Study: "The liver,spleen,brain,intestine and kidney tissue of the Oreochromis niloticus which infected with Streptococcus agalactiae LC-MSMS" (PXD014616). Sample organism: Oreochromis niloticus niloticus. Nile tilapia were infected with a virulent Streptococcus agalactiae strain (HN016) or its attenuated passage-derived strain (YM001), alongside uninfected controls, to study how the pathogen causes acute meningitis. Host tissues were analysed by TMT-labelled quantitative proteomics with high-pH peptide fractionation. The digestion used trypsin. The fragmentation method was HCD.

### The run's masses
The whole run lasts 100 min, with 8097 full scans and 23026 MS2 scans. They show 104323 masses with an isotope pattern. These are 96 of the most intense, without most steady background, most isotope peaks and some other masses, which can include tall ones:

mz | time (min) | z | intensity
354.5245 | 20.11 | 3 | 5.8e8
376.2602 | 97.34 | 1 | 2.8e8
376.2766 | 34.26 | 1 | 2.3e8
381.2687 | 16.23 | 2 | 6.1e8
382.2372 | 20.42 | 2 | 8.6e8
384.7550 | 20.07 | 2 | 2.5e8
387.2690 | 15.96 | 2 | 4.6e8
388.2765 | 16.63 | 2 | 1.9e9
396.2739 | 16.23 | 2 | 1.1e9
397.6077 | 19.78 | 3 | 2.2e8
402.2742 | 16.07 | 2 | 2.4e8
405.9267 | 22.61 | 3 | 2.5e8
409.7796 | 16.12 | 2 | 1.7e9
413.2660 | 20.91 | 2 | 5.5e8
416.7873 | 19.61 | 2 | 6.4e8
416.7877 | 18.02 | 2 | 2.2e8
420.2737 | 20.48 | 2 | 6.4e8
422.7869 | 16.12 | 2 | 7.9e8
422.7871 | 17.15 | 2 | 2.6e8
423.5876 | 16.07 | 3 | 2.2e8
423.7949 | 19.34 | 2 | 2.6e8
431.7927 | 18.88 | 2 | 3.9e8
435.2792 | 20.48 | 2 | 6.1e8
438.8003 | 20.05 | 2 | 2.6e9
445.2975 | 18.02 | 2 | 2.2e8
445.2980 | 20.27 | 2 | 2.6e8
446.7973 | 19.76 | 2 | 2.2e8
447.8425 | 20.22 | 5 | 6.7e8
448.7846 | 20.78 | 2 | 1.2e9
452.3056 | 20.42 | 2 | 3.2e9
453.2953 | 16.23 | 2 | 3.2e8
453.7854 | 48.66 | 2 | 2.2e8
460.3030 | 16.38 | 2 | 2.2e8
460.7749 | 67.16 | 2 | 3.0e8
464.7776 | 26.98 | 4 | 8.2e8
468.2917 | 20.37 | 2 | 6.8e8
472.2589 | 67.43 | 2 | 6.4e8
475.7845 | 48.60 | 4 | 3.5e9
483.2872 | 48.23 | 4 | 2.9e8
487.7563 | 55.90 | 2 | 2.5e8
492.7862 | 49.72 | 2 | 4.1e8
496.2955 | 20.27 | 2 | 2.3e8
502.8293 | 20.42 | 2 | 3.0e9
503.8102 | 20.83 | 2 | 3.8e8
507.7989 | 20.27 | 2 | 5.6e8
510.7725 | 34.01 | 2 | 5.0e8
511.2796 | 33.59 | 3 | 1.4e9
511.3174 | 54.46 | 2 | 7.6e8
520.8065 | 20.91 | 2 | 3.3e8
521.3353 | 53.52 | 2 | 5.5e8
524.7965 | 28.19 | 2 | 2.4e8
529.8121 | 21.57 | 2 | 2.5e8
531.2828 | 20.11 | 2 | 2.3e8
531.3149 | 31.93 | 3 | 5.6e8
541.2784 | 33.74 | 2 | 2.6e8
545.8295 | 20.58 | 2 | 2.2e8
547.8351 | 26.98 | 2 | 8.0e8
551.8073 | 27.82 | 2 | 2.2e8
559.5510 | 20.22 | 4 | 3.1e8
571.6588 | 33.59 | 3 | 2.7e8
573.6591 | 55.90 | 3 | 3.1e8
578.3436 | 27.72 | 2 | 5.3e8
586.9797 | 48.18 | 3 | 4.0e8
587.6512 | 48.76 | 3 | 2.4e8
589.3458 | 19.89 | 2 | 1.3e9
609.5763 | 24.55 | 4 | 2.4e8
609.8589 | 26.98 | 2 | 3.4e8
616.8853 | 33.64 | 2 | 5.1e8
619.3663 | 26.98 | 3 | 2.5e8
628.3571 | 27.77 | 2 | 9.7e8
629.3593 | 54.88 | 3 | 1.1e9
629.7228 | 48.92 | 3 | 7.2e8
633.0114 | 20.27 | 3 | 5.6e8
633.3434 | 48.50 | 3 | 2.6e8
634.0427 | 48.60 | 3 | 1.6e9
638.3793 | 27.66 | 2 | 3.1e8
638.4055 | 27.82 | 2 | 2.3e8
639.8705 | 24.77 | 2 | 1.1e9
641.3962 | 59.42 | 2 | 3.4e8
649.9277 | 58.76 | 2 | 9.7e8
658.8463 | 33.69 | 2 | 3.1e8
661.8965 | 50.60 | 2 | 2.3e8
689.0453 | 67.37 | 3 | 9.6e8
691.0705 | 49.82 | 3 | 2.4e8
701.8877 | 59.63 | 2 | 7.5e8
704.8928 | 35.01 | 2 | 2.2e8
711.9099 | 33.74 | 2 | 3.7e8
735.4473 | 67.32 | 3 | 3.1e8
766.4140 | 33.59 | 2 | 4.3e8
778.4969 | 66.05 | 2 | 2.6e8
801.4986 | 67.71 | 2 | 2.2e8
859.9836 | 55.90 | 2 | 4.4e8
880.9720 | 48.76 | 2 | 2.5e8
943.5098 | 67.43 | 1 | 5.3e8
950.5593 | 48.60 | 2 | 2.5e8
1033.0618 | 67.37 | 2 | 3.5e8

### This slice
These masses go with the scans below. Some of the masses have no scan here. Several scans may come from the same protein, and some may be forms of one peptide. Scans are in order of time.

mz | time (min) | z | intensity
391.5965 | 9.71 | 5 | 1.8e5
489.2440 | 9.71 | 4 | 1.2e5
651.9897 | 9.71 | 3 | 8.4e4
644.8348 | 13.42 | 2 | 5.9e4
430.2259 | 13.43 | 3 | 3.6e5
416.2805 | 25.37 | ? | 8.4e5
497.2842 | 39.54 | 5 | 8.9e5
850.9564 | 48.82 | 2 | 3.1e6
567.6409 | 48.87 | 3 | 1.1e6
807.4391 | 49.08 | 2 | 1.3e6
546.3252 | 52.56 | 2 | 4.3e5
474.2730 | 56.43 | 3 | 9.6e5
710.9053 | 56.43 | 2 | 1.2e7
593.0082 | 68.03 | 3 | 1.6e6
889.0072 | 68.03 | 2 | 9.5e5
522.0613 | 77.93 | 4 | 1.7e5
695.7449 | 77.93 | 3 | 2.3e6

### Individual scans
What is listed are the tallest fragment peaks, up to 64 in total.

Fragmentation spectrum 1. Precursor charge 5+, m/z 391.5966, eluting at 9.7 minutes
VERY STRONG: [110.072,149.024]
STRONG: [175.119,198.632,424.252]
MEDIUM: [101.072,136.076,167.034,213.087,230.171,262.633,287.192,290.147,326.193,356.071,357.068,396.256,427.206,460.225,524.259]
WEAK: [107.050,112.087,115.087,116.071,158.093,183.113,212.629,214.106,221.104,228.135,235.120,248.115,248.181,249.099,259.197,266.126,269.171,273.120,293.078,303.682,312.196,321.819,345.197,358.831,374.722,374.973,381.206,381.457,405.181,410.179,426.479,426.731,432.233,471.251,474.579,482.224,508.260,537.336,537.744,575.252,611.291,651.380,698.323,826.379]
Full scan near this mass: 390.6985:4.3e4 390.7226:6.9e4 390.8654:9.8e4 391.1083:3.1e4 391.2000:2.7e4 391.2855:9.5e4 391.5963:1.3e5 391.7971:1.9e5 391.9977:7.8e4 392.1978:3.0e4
Top hit: (tmt)-GHLNPDQHQSSPHDR
Confidence in the match: confident
Could also be: none found
Labelled peaks: 101.072 -> immonium Q; 110.072 -> immonium H; 112.087 -> immonium R-NH3; 158.093 -> y1-NH3+; 175.119 -> y1+; 212.629 -> b2++; 213.087 -> int(PD); 214.106 -> y3++; 228.135 -> int(LN); 230.171 -> whole tag; 235.120 -> int(PH); 259.197 -> a1+; 262.633 -> y4++; 266.126 -> int(QH); 269.171 -> b3++; 273.120 -> y2-NH3+; 287.192 -> b1+; 290.147 -> y2+; 321.819 -> y8+++; 326.193 -> b4++; 374.722 -> b5++; 396.256 -> a2+; 405.181 -> y7-NH3++; 410.179 -> y3-NH3+; 424.252 -> b2+; 427.206 -> y3+; 432.233 -> b6++; 482.224 -> y8++; 524.259 -> y4+; 537.336 -> b3+; 537.744 -> y9-NH3++; 611.291 -> y5+; 651.380 -> b4+; 698.323 -> y6+; 826.379 -> y7+

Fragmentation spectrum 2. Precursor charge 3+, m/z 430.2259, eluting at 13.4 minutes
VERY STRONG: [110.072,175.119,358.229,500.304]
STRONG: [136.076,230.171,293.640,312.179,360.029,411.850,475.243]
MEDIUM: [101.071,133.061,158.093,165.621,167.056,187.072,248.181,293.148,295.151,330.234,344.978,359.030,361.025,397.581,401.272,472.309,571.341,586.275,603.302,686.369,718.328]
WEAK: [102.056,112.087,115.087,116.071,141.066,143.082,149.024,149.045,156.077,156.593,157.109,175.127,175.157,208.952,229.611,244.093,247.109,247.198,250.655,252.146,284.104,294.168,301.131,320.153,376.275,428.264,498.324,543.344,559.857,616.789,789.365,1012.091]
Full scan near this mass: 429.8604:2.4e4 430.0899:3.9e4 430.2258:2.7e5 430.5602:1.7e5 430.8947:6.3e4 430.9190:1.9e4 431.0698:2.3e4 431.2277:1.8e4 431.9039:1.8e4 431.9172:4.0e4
Top hit: (tmt)-QAAADQYHR
Confidence in the match: confident
Could also be: none found
Labelled peaks: 101.071 -> immonium Q; 110.072 -> immonium H; 112.087 -> immonium R-NH3; 115.087 -> int(AA-CO); 136.076 -> immonium Y; 143.082 -> int(AA); 156.593 -> y2++; 157.109 -> y1-H2O+; 158.093 -> y1-NH3+; 175.119 -> y1+; 187.072 -> int(AD); 229.611 -> y3-NH3++; 230.171 -> whole tag; 244.093 -> int(DQ); 293.640 -> y4-NH3++; 294.168 -> y2-H2O+; 295.151 -> y2-NH3+; 301.131 -> int(YH); 312.179 -> y2+; 330.234 -> a1+; 358.229 -> b1+; 401.272 -> a2+; 472.309 -> a3+; 475.243 -> y3+; 500.304 -> b3+; 543.344 -> a4+; 571.341 -> b4+; 586.275 -> y4-NH3+; 603.302 -> y4+; 686.369 -> b5+; 718.328 -> y5+; 789.365 -> y6+

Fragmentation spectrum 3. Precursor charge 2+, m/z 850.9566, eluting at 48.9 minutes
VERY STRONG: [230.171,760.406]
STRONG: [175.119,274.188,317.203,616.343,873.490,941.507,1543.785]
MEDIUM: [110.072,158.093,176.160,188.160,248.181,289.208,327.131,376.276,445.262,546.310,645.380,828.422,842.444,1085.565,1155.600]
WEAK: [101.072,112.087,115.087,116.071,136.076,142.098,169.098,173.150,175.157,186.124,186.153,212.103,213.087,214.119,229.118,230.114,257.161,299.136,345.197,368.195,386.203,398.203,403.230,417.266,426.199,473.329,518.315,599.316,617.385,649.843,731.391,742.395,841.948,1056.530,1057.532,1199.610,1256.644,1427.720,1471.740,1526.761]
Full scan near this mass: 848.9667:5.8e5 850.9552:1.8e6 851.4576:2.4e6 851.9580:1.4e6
Top hit: (tmt)-SQTVDLPDNVEVR
Confidence in the match: confident
Could also be: none found
Labelled peaks: 101.072 -> immonium Q; 112.087 -> immonium R-NH3; 158.093 -> y1-NH3+; 175.119 -> y1+; 186.124 -> int(NV-CO); 212.103 -> int(QT-H2O); 213.087 -> int(PD); 214.119 -> int(NV); 229.118 -> int(DL); 230.114 -> int(QT); 230.171 -> whole tag; 257.161 -> y2-NH3+; 274.188 -> y2+; 289.208 -> a1+; 317.203 -> b1+; 327.131 -> int(PDN); 386.203 -> y3-NH3+; 403.230 -> y3+; 417.266 -> a2+; 426.199 -> int(PDNV); 445.262 -> b2+; 518.315 -> a3+; 546.310 -> b3+; 599.316 -> y5-NH3+; 616.343 -> y5+; 617.385 -> a4+; 645.380 -> b4+; 742.395 -> b5-H2O+; 760.406 -> b5+; 828.422 -> y7+; 841.948 -> precursor-H2O++; 842.444 -> precursor-NH3++; 873.490 -> b6+; 941.507 -> y8+; 1056.530 -> y9+; 1057.532 -> y9+ iso1; 1085.565 -> b8+; 1155.600 -> y10+; 1199.610 -> b9+; 1256.644 -> y11+; 1427.720 -> b11+

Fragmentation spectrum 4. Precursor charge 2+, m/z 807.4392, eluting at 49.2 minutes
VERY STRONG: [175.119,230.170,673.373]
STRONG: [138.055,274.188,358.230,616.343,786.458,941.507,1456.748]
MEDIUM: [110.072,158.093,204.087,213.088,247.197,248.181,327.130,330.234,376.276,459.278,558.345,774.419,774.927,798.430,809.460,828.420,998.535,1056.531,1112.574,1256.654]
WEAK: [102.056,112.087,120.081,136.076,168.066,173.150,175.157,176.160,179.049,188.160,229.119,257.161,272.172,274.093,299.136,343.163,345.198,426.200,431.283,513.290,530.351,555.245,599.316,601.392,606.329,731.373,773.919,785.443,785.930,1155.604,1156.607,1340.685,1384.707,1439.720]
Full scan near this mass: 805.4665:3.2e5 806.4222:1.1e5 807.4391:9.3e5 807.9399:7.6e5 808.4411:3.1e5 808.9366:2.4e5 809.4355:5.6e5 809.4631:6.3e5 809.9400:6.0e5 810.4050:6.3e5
Compared with scan 3, the neutral mass is about 87.03 Da lighter. The peaks in common include that scan's y1+, y2+, y5+, y7+, y8+, y9+, y10+ and y11+. Shifted by that mass: that scan's b2+ to 358.230 (b1+ here), b3+ to 459.278 (b2+ here), b4+ to 558.345 (b3+ here), b5+ to 673.373 (b4+ here), b6+ to 786.458 (b5+ here).
Top hit: (tmt)-QTVDLPDNVEVR
Confidence in the match: confident
Could also be: none found
Labelled peaks: 102.056 -> immonium E; 112.087 -> immonium R-NH3; 158.093 -> y1-NH3+; 175.119 -> y1+; 213.088 -> int(PD); 229.119 -> int(DL); 230.170 -> whole tag; 257.161 -> y2-NH3+; 274.188 -> y2+; 327.130 -> int(PDN); 330.234 -> a1+; 343.163 -> int(NVE); 358.230 -> b1+; 426.200 -> int(PDNV); 431.283 -> a2+; 459.278 -> b2+; 530.351 -> a3+; 555.245 -> int(PDNVE); 558.345 -> b3+; 599.316 -> y5-NH3+; 616.343 -> y5+; 673.373 -> b4+; 731.373 -> y6+; 786.458 -> b5+; 798.430 -> precursor-H2O++; 828.420 -> y7+; 941.507 -> y8+; 998.535 -> b7+; 1056.531 -> y9+; 1112.574 -> b8+; 1155.604 -> y10+; 1156.607 -> y10+ iso1; 1256.654 -> y11+; 1340.685 -> b10+

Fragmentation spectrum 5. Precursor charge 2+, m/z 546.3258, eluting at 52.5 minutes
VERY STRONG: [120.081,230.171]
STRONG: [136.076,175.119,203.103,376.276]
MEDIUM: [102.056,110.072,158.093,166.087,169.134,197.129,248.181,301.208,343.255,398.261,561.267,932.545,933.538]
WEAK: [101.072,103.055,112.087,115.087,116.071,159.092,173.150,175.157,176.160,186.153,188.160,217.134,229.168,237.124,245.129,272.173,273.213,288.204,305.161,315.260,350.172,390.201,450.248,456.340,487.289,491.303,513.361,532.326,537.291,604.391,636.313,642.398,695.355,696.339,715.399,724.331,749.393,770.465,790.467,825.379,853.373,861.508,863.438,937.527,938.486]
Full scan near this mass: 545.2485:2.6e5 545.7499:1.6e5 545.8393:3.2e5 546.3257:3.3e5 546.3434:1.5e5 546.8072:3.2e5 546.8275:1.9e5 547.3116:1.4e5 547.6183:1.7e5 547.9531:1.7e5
Top hit: (tmt)-LLGEQFR
Confidence in the match: confident
Could also be: none found
Labelled peaks: 101.072 -> immonium Q; 102.056 -> immonium E; 112.087 -> immonium R-NH3; 120.081 -> immonium F; 158.093 -> y1-NH3+; 175.119 -> y1+; 230.171 -> whole tag; 305.161 -> y2-NH3+; 315.260 -> a1+; 343.255 -> b1+; 450.248 -> y3+; 456.340 -> b2+; 513.361 -> b3+; 636.313 -> y5+; 642.398 -> b4+; 749.393 -> y6+; 770.465 -> b5+

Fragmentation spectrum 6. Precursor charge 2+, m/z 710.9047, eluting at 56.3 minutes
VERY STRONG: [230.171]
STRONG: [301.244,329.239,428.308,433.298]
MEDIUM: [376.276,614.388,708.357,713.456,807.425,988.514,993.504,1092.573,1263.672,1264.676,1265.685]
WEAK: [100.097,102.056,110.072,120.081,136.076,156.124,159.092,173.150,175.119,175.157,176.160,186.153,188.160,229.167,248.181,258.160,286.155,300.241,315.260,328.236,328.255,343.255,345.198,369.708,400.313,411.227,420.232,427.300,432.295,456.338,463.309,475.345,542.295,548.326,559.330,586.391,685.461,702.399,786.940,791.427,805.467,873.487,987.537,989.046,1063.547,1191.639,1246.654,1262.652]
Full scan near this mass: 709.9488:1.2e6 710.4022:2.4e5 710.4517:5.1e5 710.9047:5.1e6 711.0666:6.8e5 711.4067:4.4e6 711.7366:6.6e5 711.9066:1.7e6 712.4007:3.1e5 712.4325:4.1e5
Top hit: (tmt)-VVWVC(cam)DGK(tmt)
Confidence in the match: confident
Could also be: none found
Labelled peaks: 159.092 -> immonium W; 230.171 -> whole tag; 258.160 -> int(VW-CO); 286.155 -> int(VW); 301.244 -> a1+; 329.239 -> b1+; 376.276 -> y1+; 400.313 -> a2+; 428.308 -> b2+; 433.298 -> y2+; 548.326 -> y3+; 586.391 -> a3+; 614.388 -> b3+; 685.461 -> a4+; 702.399 -> precursor-NH3++; 708.357 -> y4+; 713.456 -> b4+; 807.425 -> y5+; 873.487 -> b5+; 988.514 -> b6+; 993.504 -> y6+; 1092.573 -> y7+

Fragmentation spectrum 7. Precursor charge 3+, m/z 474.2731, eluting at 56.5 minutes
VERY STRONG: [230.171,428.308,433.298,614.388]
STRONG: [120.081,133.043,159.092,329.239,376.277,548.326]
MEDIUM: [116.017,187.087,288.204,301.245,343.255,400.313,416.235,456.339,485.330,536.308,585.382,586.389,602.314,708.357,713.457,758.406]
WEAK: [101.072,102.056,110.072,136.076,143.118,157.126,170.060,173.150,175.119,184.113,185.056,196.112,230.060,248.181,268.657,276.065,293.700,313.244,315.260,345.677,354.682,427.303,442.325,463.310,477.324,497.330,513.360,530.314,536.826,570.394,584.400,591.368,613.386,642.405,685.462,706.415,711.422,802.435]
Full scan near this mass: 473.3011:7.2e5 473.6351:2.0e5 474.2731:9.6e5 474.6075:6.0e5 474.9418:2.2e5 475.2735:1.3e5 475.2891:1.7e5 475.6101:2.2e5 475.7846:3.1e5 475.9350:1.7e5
The same neutral mass as scan 6, at another charge and at about the same time. Recurring here: scan 6's b1+, b2+, b3+, b4+, y1+, y2+, y3+ and y4+.
Top hit: (tmt)-VVWVC(cam)DGK(tmt)
Confidence in the match: confident
Could also be: none found
Labelled peaks: 133.043 -> immonium C(cam); 159.092 -> immonium W; 230.171 -> whole tag; 276.065 -> int(C(cam)D); 301.245 -> a1+; 329.239 -> b1+; 345.677 -> y4-H2O++; 354.682 -> y4++; 376.277 -> y1+; 400.313 -> a2+; 428.308 -> b2+; 433.298 -> y2+; 530.314 -> y3-H2O+; 548.326 -> y3+; 586.389 -> a3+; 614.388 -> b3+; 685.462 -> a4+; 708.357 -> y4+; 713.457 -> b4+

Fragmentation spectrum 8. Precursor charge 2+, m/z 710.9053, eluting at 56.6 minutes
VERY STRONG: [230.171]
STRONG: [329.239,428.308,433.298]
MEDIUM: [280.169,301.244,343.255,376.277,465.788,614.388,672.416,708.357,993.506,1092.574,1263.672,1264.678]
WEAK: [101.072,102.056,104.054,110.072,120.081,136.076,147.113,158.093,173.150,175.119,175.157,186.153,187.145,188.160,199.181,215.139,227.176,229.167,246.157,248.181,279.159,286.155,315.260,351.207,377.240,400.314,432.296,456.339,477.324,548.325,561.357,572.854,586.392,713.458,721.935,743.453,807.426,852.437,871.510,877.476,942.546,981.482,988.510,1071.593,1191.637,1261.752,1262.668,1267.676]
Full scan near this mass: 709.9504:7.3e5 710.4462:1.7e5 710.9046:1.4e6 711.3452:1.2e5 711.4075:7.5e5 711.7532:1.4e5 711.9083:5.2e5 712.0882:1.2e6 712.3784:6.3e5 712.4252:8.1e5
Same precursor as scan 6 and at about the same time. Recurring here: that scan's b6+, y1+, y2+, y3+, y4+, y5+, y6+ and y7+.
Top hit: (tmt)-VVWVC(cam)DGK(tmt)
Confidence in the match: confident
Could also be: none found
Labelled peaks: 230.171 -> whole tag; 286.155 -> int(VW); 301.244 -> a1+; 329.239 -> b1+; 376.277 -> y1+; 400.314 -> a2+; 428.308 -> b2+; 433.298 -> y2+; 548.325 -> y3+; 586.392 -> a3+; 614.388 -> b3+; 708.357 -> y4+; 713.458 -> b4+; 807.426 -> y5+; 988.510 -> b6+; 993.506 -> y6+; 1092.574 -> y7+

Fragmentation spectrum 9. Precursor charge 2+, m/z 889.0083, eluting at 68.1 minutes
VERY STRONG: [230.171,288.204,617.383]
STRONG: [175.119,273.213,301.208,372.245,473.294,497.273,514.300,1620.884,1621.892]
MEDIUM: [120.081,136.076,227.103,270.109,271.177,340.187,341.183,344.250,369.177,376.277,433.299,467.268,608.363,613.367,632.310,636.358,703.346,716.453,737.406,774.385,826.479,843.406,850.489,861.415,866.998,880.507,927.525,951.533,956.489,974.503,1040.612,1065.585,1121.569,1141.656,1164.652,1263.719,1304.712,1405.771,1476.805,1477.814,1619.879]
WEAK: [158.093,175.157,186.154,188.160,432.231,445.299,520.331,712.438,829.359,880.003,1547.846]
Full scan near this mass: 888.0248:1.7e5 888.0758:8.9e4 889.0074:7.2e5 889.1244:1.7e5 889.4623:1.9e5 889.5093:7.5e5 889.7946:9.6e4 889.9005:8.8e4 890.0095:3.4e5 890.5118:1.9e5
Top hit: (tmt)-AATYTLTNVVPEIR
Confidence in the match: confident
Could also be: none found
Labelled peaks: 136.076 -> immonium Y; 158.093 -> y1-NH3+; 175.119 -> y1+; 227.103 -> int(PE); 230.171 -> whole tag; 271.177 -> y2-NH3+; 273.213 -> a1+; 288.204 -> y2+; 301.208 -> b1+; 340.187 -> int(PEI); 344.250 -> a2+; 372.245 -> b2+; 445.299 -> a3+; 473.294 -> b3+; 497.273 -> y4-NH3+; 514.300 -> y4+; 608.363 -> a4+; 613.367 -> y5+; 636.358 -> b4+; 712.438 -> y6+; 737.406 -> b5+; 826.479 -> y7+; 850.489 -> b6+; 880.003 -> precursor-H2O++; 927.525 -> y8+; 951.533 -> b7+; 1040.612 -> y9+; 1065.585 -> b8+; 1141.656 -> y10+; 1164.652 -> b9+; 1263.719 -> b10+; 1304.712 -> y11+; 1405.771 -> y12+; 1476.805 -> y13+; 1477.814 -> y13+ iso1

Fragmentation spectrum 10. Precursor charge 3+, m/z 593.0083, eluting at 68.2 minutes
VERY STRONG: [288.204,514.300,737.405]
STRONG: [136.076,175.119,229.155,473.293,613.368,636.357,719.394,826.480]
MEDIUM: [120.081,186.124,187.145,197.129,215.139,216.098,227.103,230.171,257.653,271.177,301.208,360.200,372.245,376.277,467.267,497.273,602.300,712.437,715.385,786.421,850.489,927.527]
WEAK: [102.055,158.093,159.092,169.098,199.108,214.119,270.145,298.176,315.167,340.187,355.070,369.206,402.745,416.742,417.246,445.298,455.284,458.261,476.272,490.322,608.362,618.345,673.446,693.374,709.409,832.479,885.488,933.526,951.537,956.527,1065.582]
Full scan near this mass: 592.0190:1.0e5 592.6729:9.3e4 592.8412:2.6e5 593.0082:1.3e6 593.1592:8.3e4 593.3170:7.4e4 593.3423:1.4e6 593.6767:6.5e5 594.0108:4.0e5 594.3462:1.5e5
The same neutral mass as scan 9, in a different charge state and at about the same time. Recurring here: that scan's b8+, y1+, y2+, y4+, y5+, y6+, y7+ and y8+.
Top hit: (tmt)-AATYTLTNVVPEIR
Confidence in the match: confident
Could also be: none found
Labelled peaks: 102.055 -> immonium E; 136.076 -> immonium Y; 158.093 -> y1-NH3+; 175.119 -> y1+; 186.124 -> int(NV-CO); 187.145 -> int(TL-CO); 197.129 -> int(VP); 199.108 -> int(PE-CO); 214.119 -> int(NV); 215.139 -> int(TL); 216.098 -> int(TN); 227.103 -> int(PE); 230.171 -> whole tag; 257.653 -> y4++; 271.177 -> y2-NH3+; 288.204 -> y2+; 301.208 -> b1+; 315.167 -> int(TNV); 340.187 -> int(PEI); 372.245 -> b2+; 417.246 -> y3+; 445.298 -> a3+; 455.284 -> b3-H2O+; 473.293 -> b3+; 497.273 -> y4-NH3+; 514.300 -> y4+; 608.362 -> a4+; 613.368 -> y5+; 618.345 -> b4-H2O+; 636.357 -> b4+; 709.409 -> a5+; 712.437 -> y6+; 719.394 -> b5-H2O+; 737.405 -> b5+; 826.480 -> y7+; 832.479 -> b6-H2O+; 850.489 -> b6+; 927.527 -> y8+; 933.526 -> b7-H2O+; 951.537 -> b7+; 1065.582 -> b8+

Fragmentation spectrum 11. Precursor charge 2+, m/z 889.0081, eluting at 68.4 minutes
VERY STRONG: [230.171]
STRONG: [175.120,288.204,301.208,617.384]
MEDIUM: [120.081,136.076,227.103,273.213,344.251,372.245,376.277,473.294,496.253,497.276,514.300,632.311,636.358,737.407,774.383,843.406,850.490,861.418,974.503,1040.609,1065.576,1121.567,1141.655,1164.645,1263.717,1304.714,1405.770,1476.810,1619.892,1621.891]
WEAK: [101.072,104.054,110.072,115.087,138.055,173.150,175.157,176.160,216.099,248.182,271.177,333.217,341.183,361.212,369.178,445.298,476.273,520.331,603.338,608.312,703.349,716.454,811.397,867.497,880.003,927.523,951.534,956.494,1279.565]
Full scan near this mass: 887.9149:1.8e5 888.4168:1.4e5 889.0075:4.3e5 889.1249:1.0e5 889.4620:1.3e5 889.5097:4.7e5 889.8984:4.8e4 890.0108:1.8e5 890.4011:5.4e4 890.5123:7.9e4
The same precursor as scan 9 and at about the same time. Recurring here: that scan's y2+, y4+, y8+, y9+, y10+, y11+, y12+ and y13+.
Top hit: (tmt)-AATYTLTNVVPEIR
Confidence in the match: confident
Could also be: none found
Labelled peaks: 136.076 -> immonium Y; 175.120 -> y1+; 216.099 -> int(TN); 227.103 -> int(PE); 230.171 -> whole tag; 271.177 -> y2-NH3+; 273.213 -> a1+; 288.204 -> y2+; 301.208 -> b1+; 344.251 -> a2+; 372.245 -> b2+; 445.298 -> a3+; 473.294 -> b3+; 497.276 -> y4-NH3+; 514.300 -> y4+; 636.358 -> b4+; 737.407 -> b5+; 850.490 -> b6+; 880.003 -> precursor-H2O++; 927.523 -> y8+; 951.534 -> b7+; 1040.609 -> y9+; 1065.576 -> b8+; 1141.655 -> y10+; 1164.645 -> b9+; 1263.717 -> b10+; 1304.714 -> y11+; 1405.770 -> y12+; 1476.810 -> y13+

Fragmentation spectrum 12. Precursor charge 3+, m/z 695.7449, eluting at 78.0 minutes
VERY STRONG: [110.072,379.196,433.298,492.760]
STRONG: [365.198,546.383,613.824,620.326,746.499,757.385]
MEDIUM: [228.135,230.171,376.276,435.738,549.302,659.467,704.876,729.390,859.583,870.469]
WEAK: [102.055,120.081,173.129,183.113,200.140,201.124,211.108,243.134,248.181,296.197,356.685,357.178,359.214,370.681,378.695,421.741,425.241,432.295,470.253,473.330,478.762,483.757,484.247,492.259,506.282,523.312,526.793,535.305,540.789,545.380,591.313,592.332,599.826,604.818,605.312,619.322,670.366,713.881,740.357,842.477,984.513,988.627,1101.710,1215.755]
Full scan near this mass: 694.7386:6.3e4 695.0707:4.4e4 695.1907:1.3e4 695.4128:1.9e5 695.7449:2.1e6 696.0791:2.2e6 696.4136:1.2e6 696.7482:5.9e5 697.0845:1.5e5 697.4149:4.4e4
Top hit: (tmt)-EFNHINLELSLLGK(tmt)
Confidence in the match: confident
Could also be: none found
Labelled peaks: 102.055 -> immonium E; 110.072 -> immonium H; 120.081 -> immonium F; 173.129 -> int(LS-CO); 183.113 -> int(LS-H2O); 200.140 -> int(IN-CO); 201.124 -> int(LS); 228.135 -> int(IN); 230.171 -> whole tag; 243.134 -> int(LE); 357.178 -> int(NLE); 359.214 -> b1+; 370.681 -> b4-NH3++; 376.276 -> y1+; 379.196 -> b4++; 433.298 -> y2+; 435.738 -> b5++; 483.757 -> b6-H2O++; 484.247 -> b6-NH3++; 492.760 -> b6++; 506.282 -> b2+; 540.789 -> b7-NH3++; 546.383 -> y3+; 549.302 -> b7++; 592.332 -> a3+; 604.818 -> b8-H2O++; 605.312 -> b8-NH3++; 613.824 -> b8++; 620.326 -> b3+; 659.467 -> y4+; 670.366 -> b9++; 704.876 -> b10-H2O++; 713.881 -> b10++; 729.390 -> a4+; 740.357 -> b4-NH3+; 746.499 -> y5+; 757.385 -> b4+; 842.477 -> a5+; 859.583 -> y6+; 870.469 -> b5+; 984.513 -> b6+; 988.627 -> y7+; 1101.710 -> y8+; 1215.755 -> y9+

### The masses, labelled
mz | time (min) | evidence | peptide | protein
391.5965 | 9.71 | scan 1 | (tmt)-GHLNPDQHQSSPHDR | Endonuclease domain-containing 1 protein (I3J0B0)
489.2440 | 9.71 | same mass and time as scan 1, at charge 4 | (tmt)-GHLNPDQHQSSPHDR | Endonuclease domain-containing 1 protein (I3J0B0)
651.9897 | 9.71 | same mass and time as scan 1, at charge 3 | (tmt)-GHLNPDQHQSSPHDR | Endonuclease domain-containing 1 protein (I3J0B0)
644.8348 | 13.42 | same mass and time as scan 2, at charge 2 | (tmt)-QAAADQYHR | SMYD5
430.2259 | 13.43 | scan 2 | (tmt)-QAAADQYHR | SMYD5
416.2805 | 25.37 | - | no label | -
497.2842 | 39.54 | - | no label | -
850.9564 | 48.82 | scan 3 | (tmt)-SQTVDLPDNVEVR | RPL9
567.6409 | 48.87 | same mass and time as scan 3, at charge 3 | (tmt)-SQTVDLPDNVEVR | RPL9
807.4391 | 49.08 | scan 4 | (tmt)-QTVDLPDNVEVR | RPL9
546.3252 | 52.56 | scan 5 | (tmt)-LLGEQFR | SMYD5
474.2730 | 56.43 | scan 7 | (tmt)-VVWVC(cam)DGK(tmt) | CORO7
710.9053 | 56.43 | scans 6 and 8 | (tmt)-VVWVC(cam)DGK(tmt) | CORO7
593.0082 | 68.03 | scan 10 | (tmt)-AATYTLTNVVPEIR | Endonuclease domain-containing 1 protein (I3J0B0)
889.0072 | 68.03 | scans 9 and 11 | (tmt)-AATYTLTNVVPEIR | Endonuclease domain-containing 1 protein (I3J0B0)
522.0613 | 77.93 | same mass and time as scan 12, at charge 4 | (tmt)-EFNHINLELSLLGK(tmt) | RPL9
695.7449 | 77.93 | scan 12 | (tmt)-EFNHINLELSLLGK(tmt) | RPL9

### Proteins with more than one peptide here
- Scans 1, 9, 10 and 11: 2 peptides of Endonuclease domain-containing 1 protein (LOC100700115, I3J0B0). These scans cover residues 140-168 of its 301 residues.
- Scans 2 and 5: 2 peptides of Protein-lysine N-trimethyltransferase SMYD5 (SMYD5, A0A669DR18). These scans cover residues 132-140 and 215-221 of its 427 residues.
- Scans 3, 4 and 12: 3 peptides of Large ribosomal subunit protein uL6 (RPL9, I3JR13). These scans cover residues 7-19 and 37-50 of its 192 residues.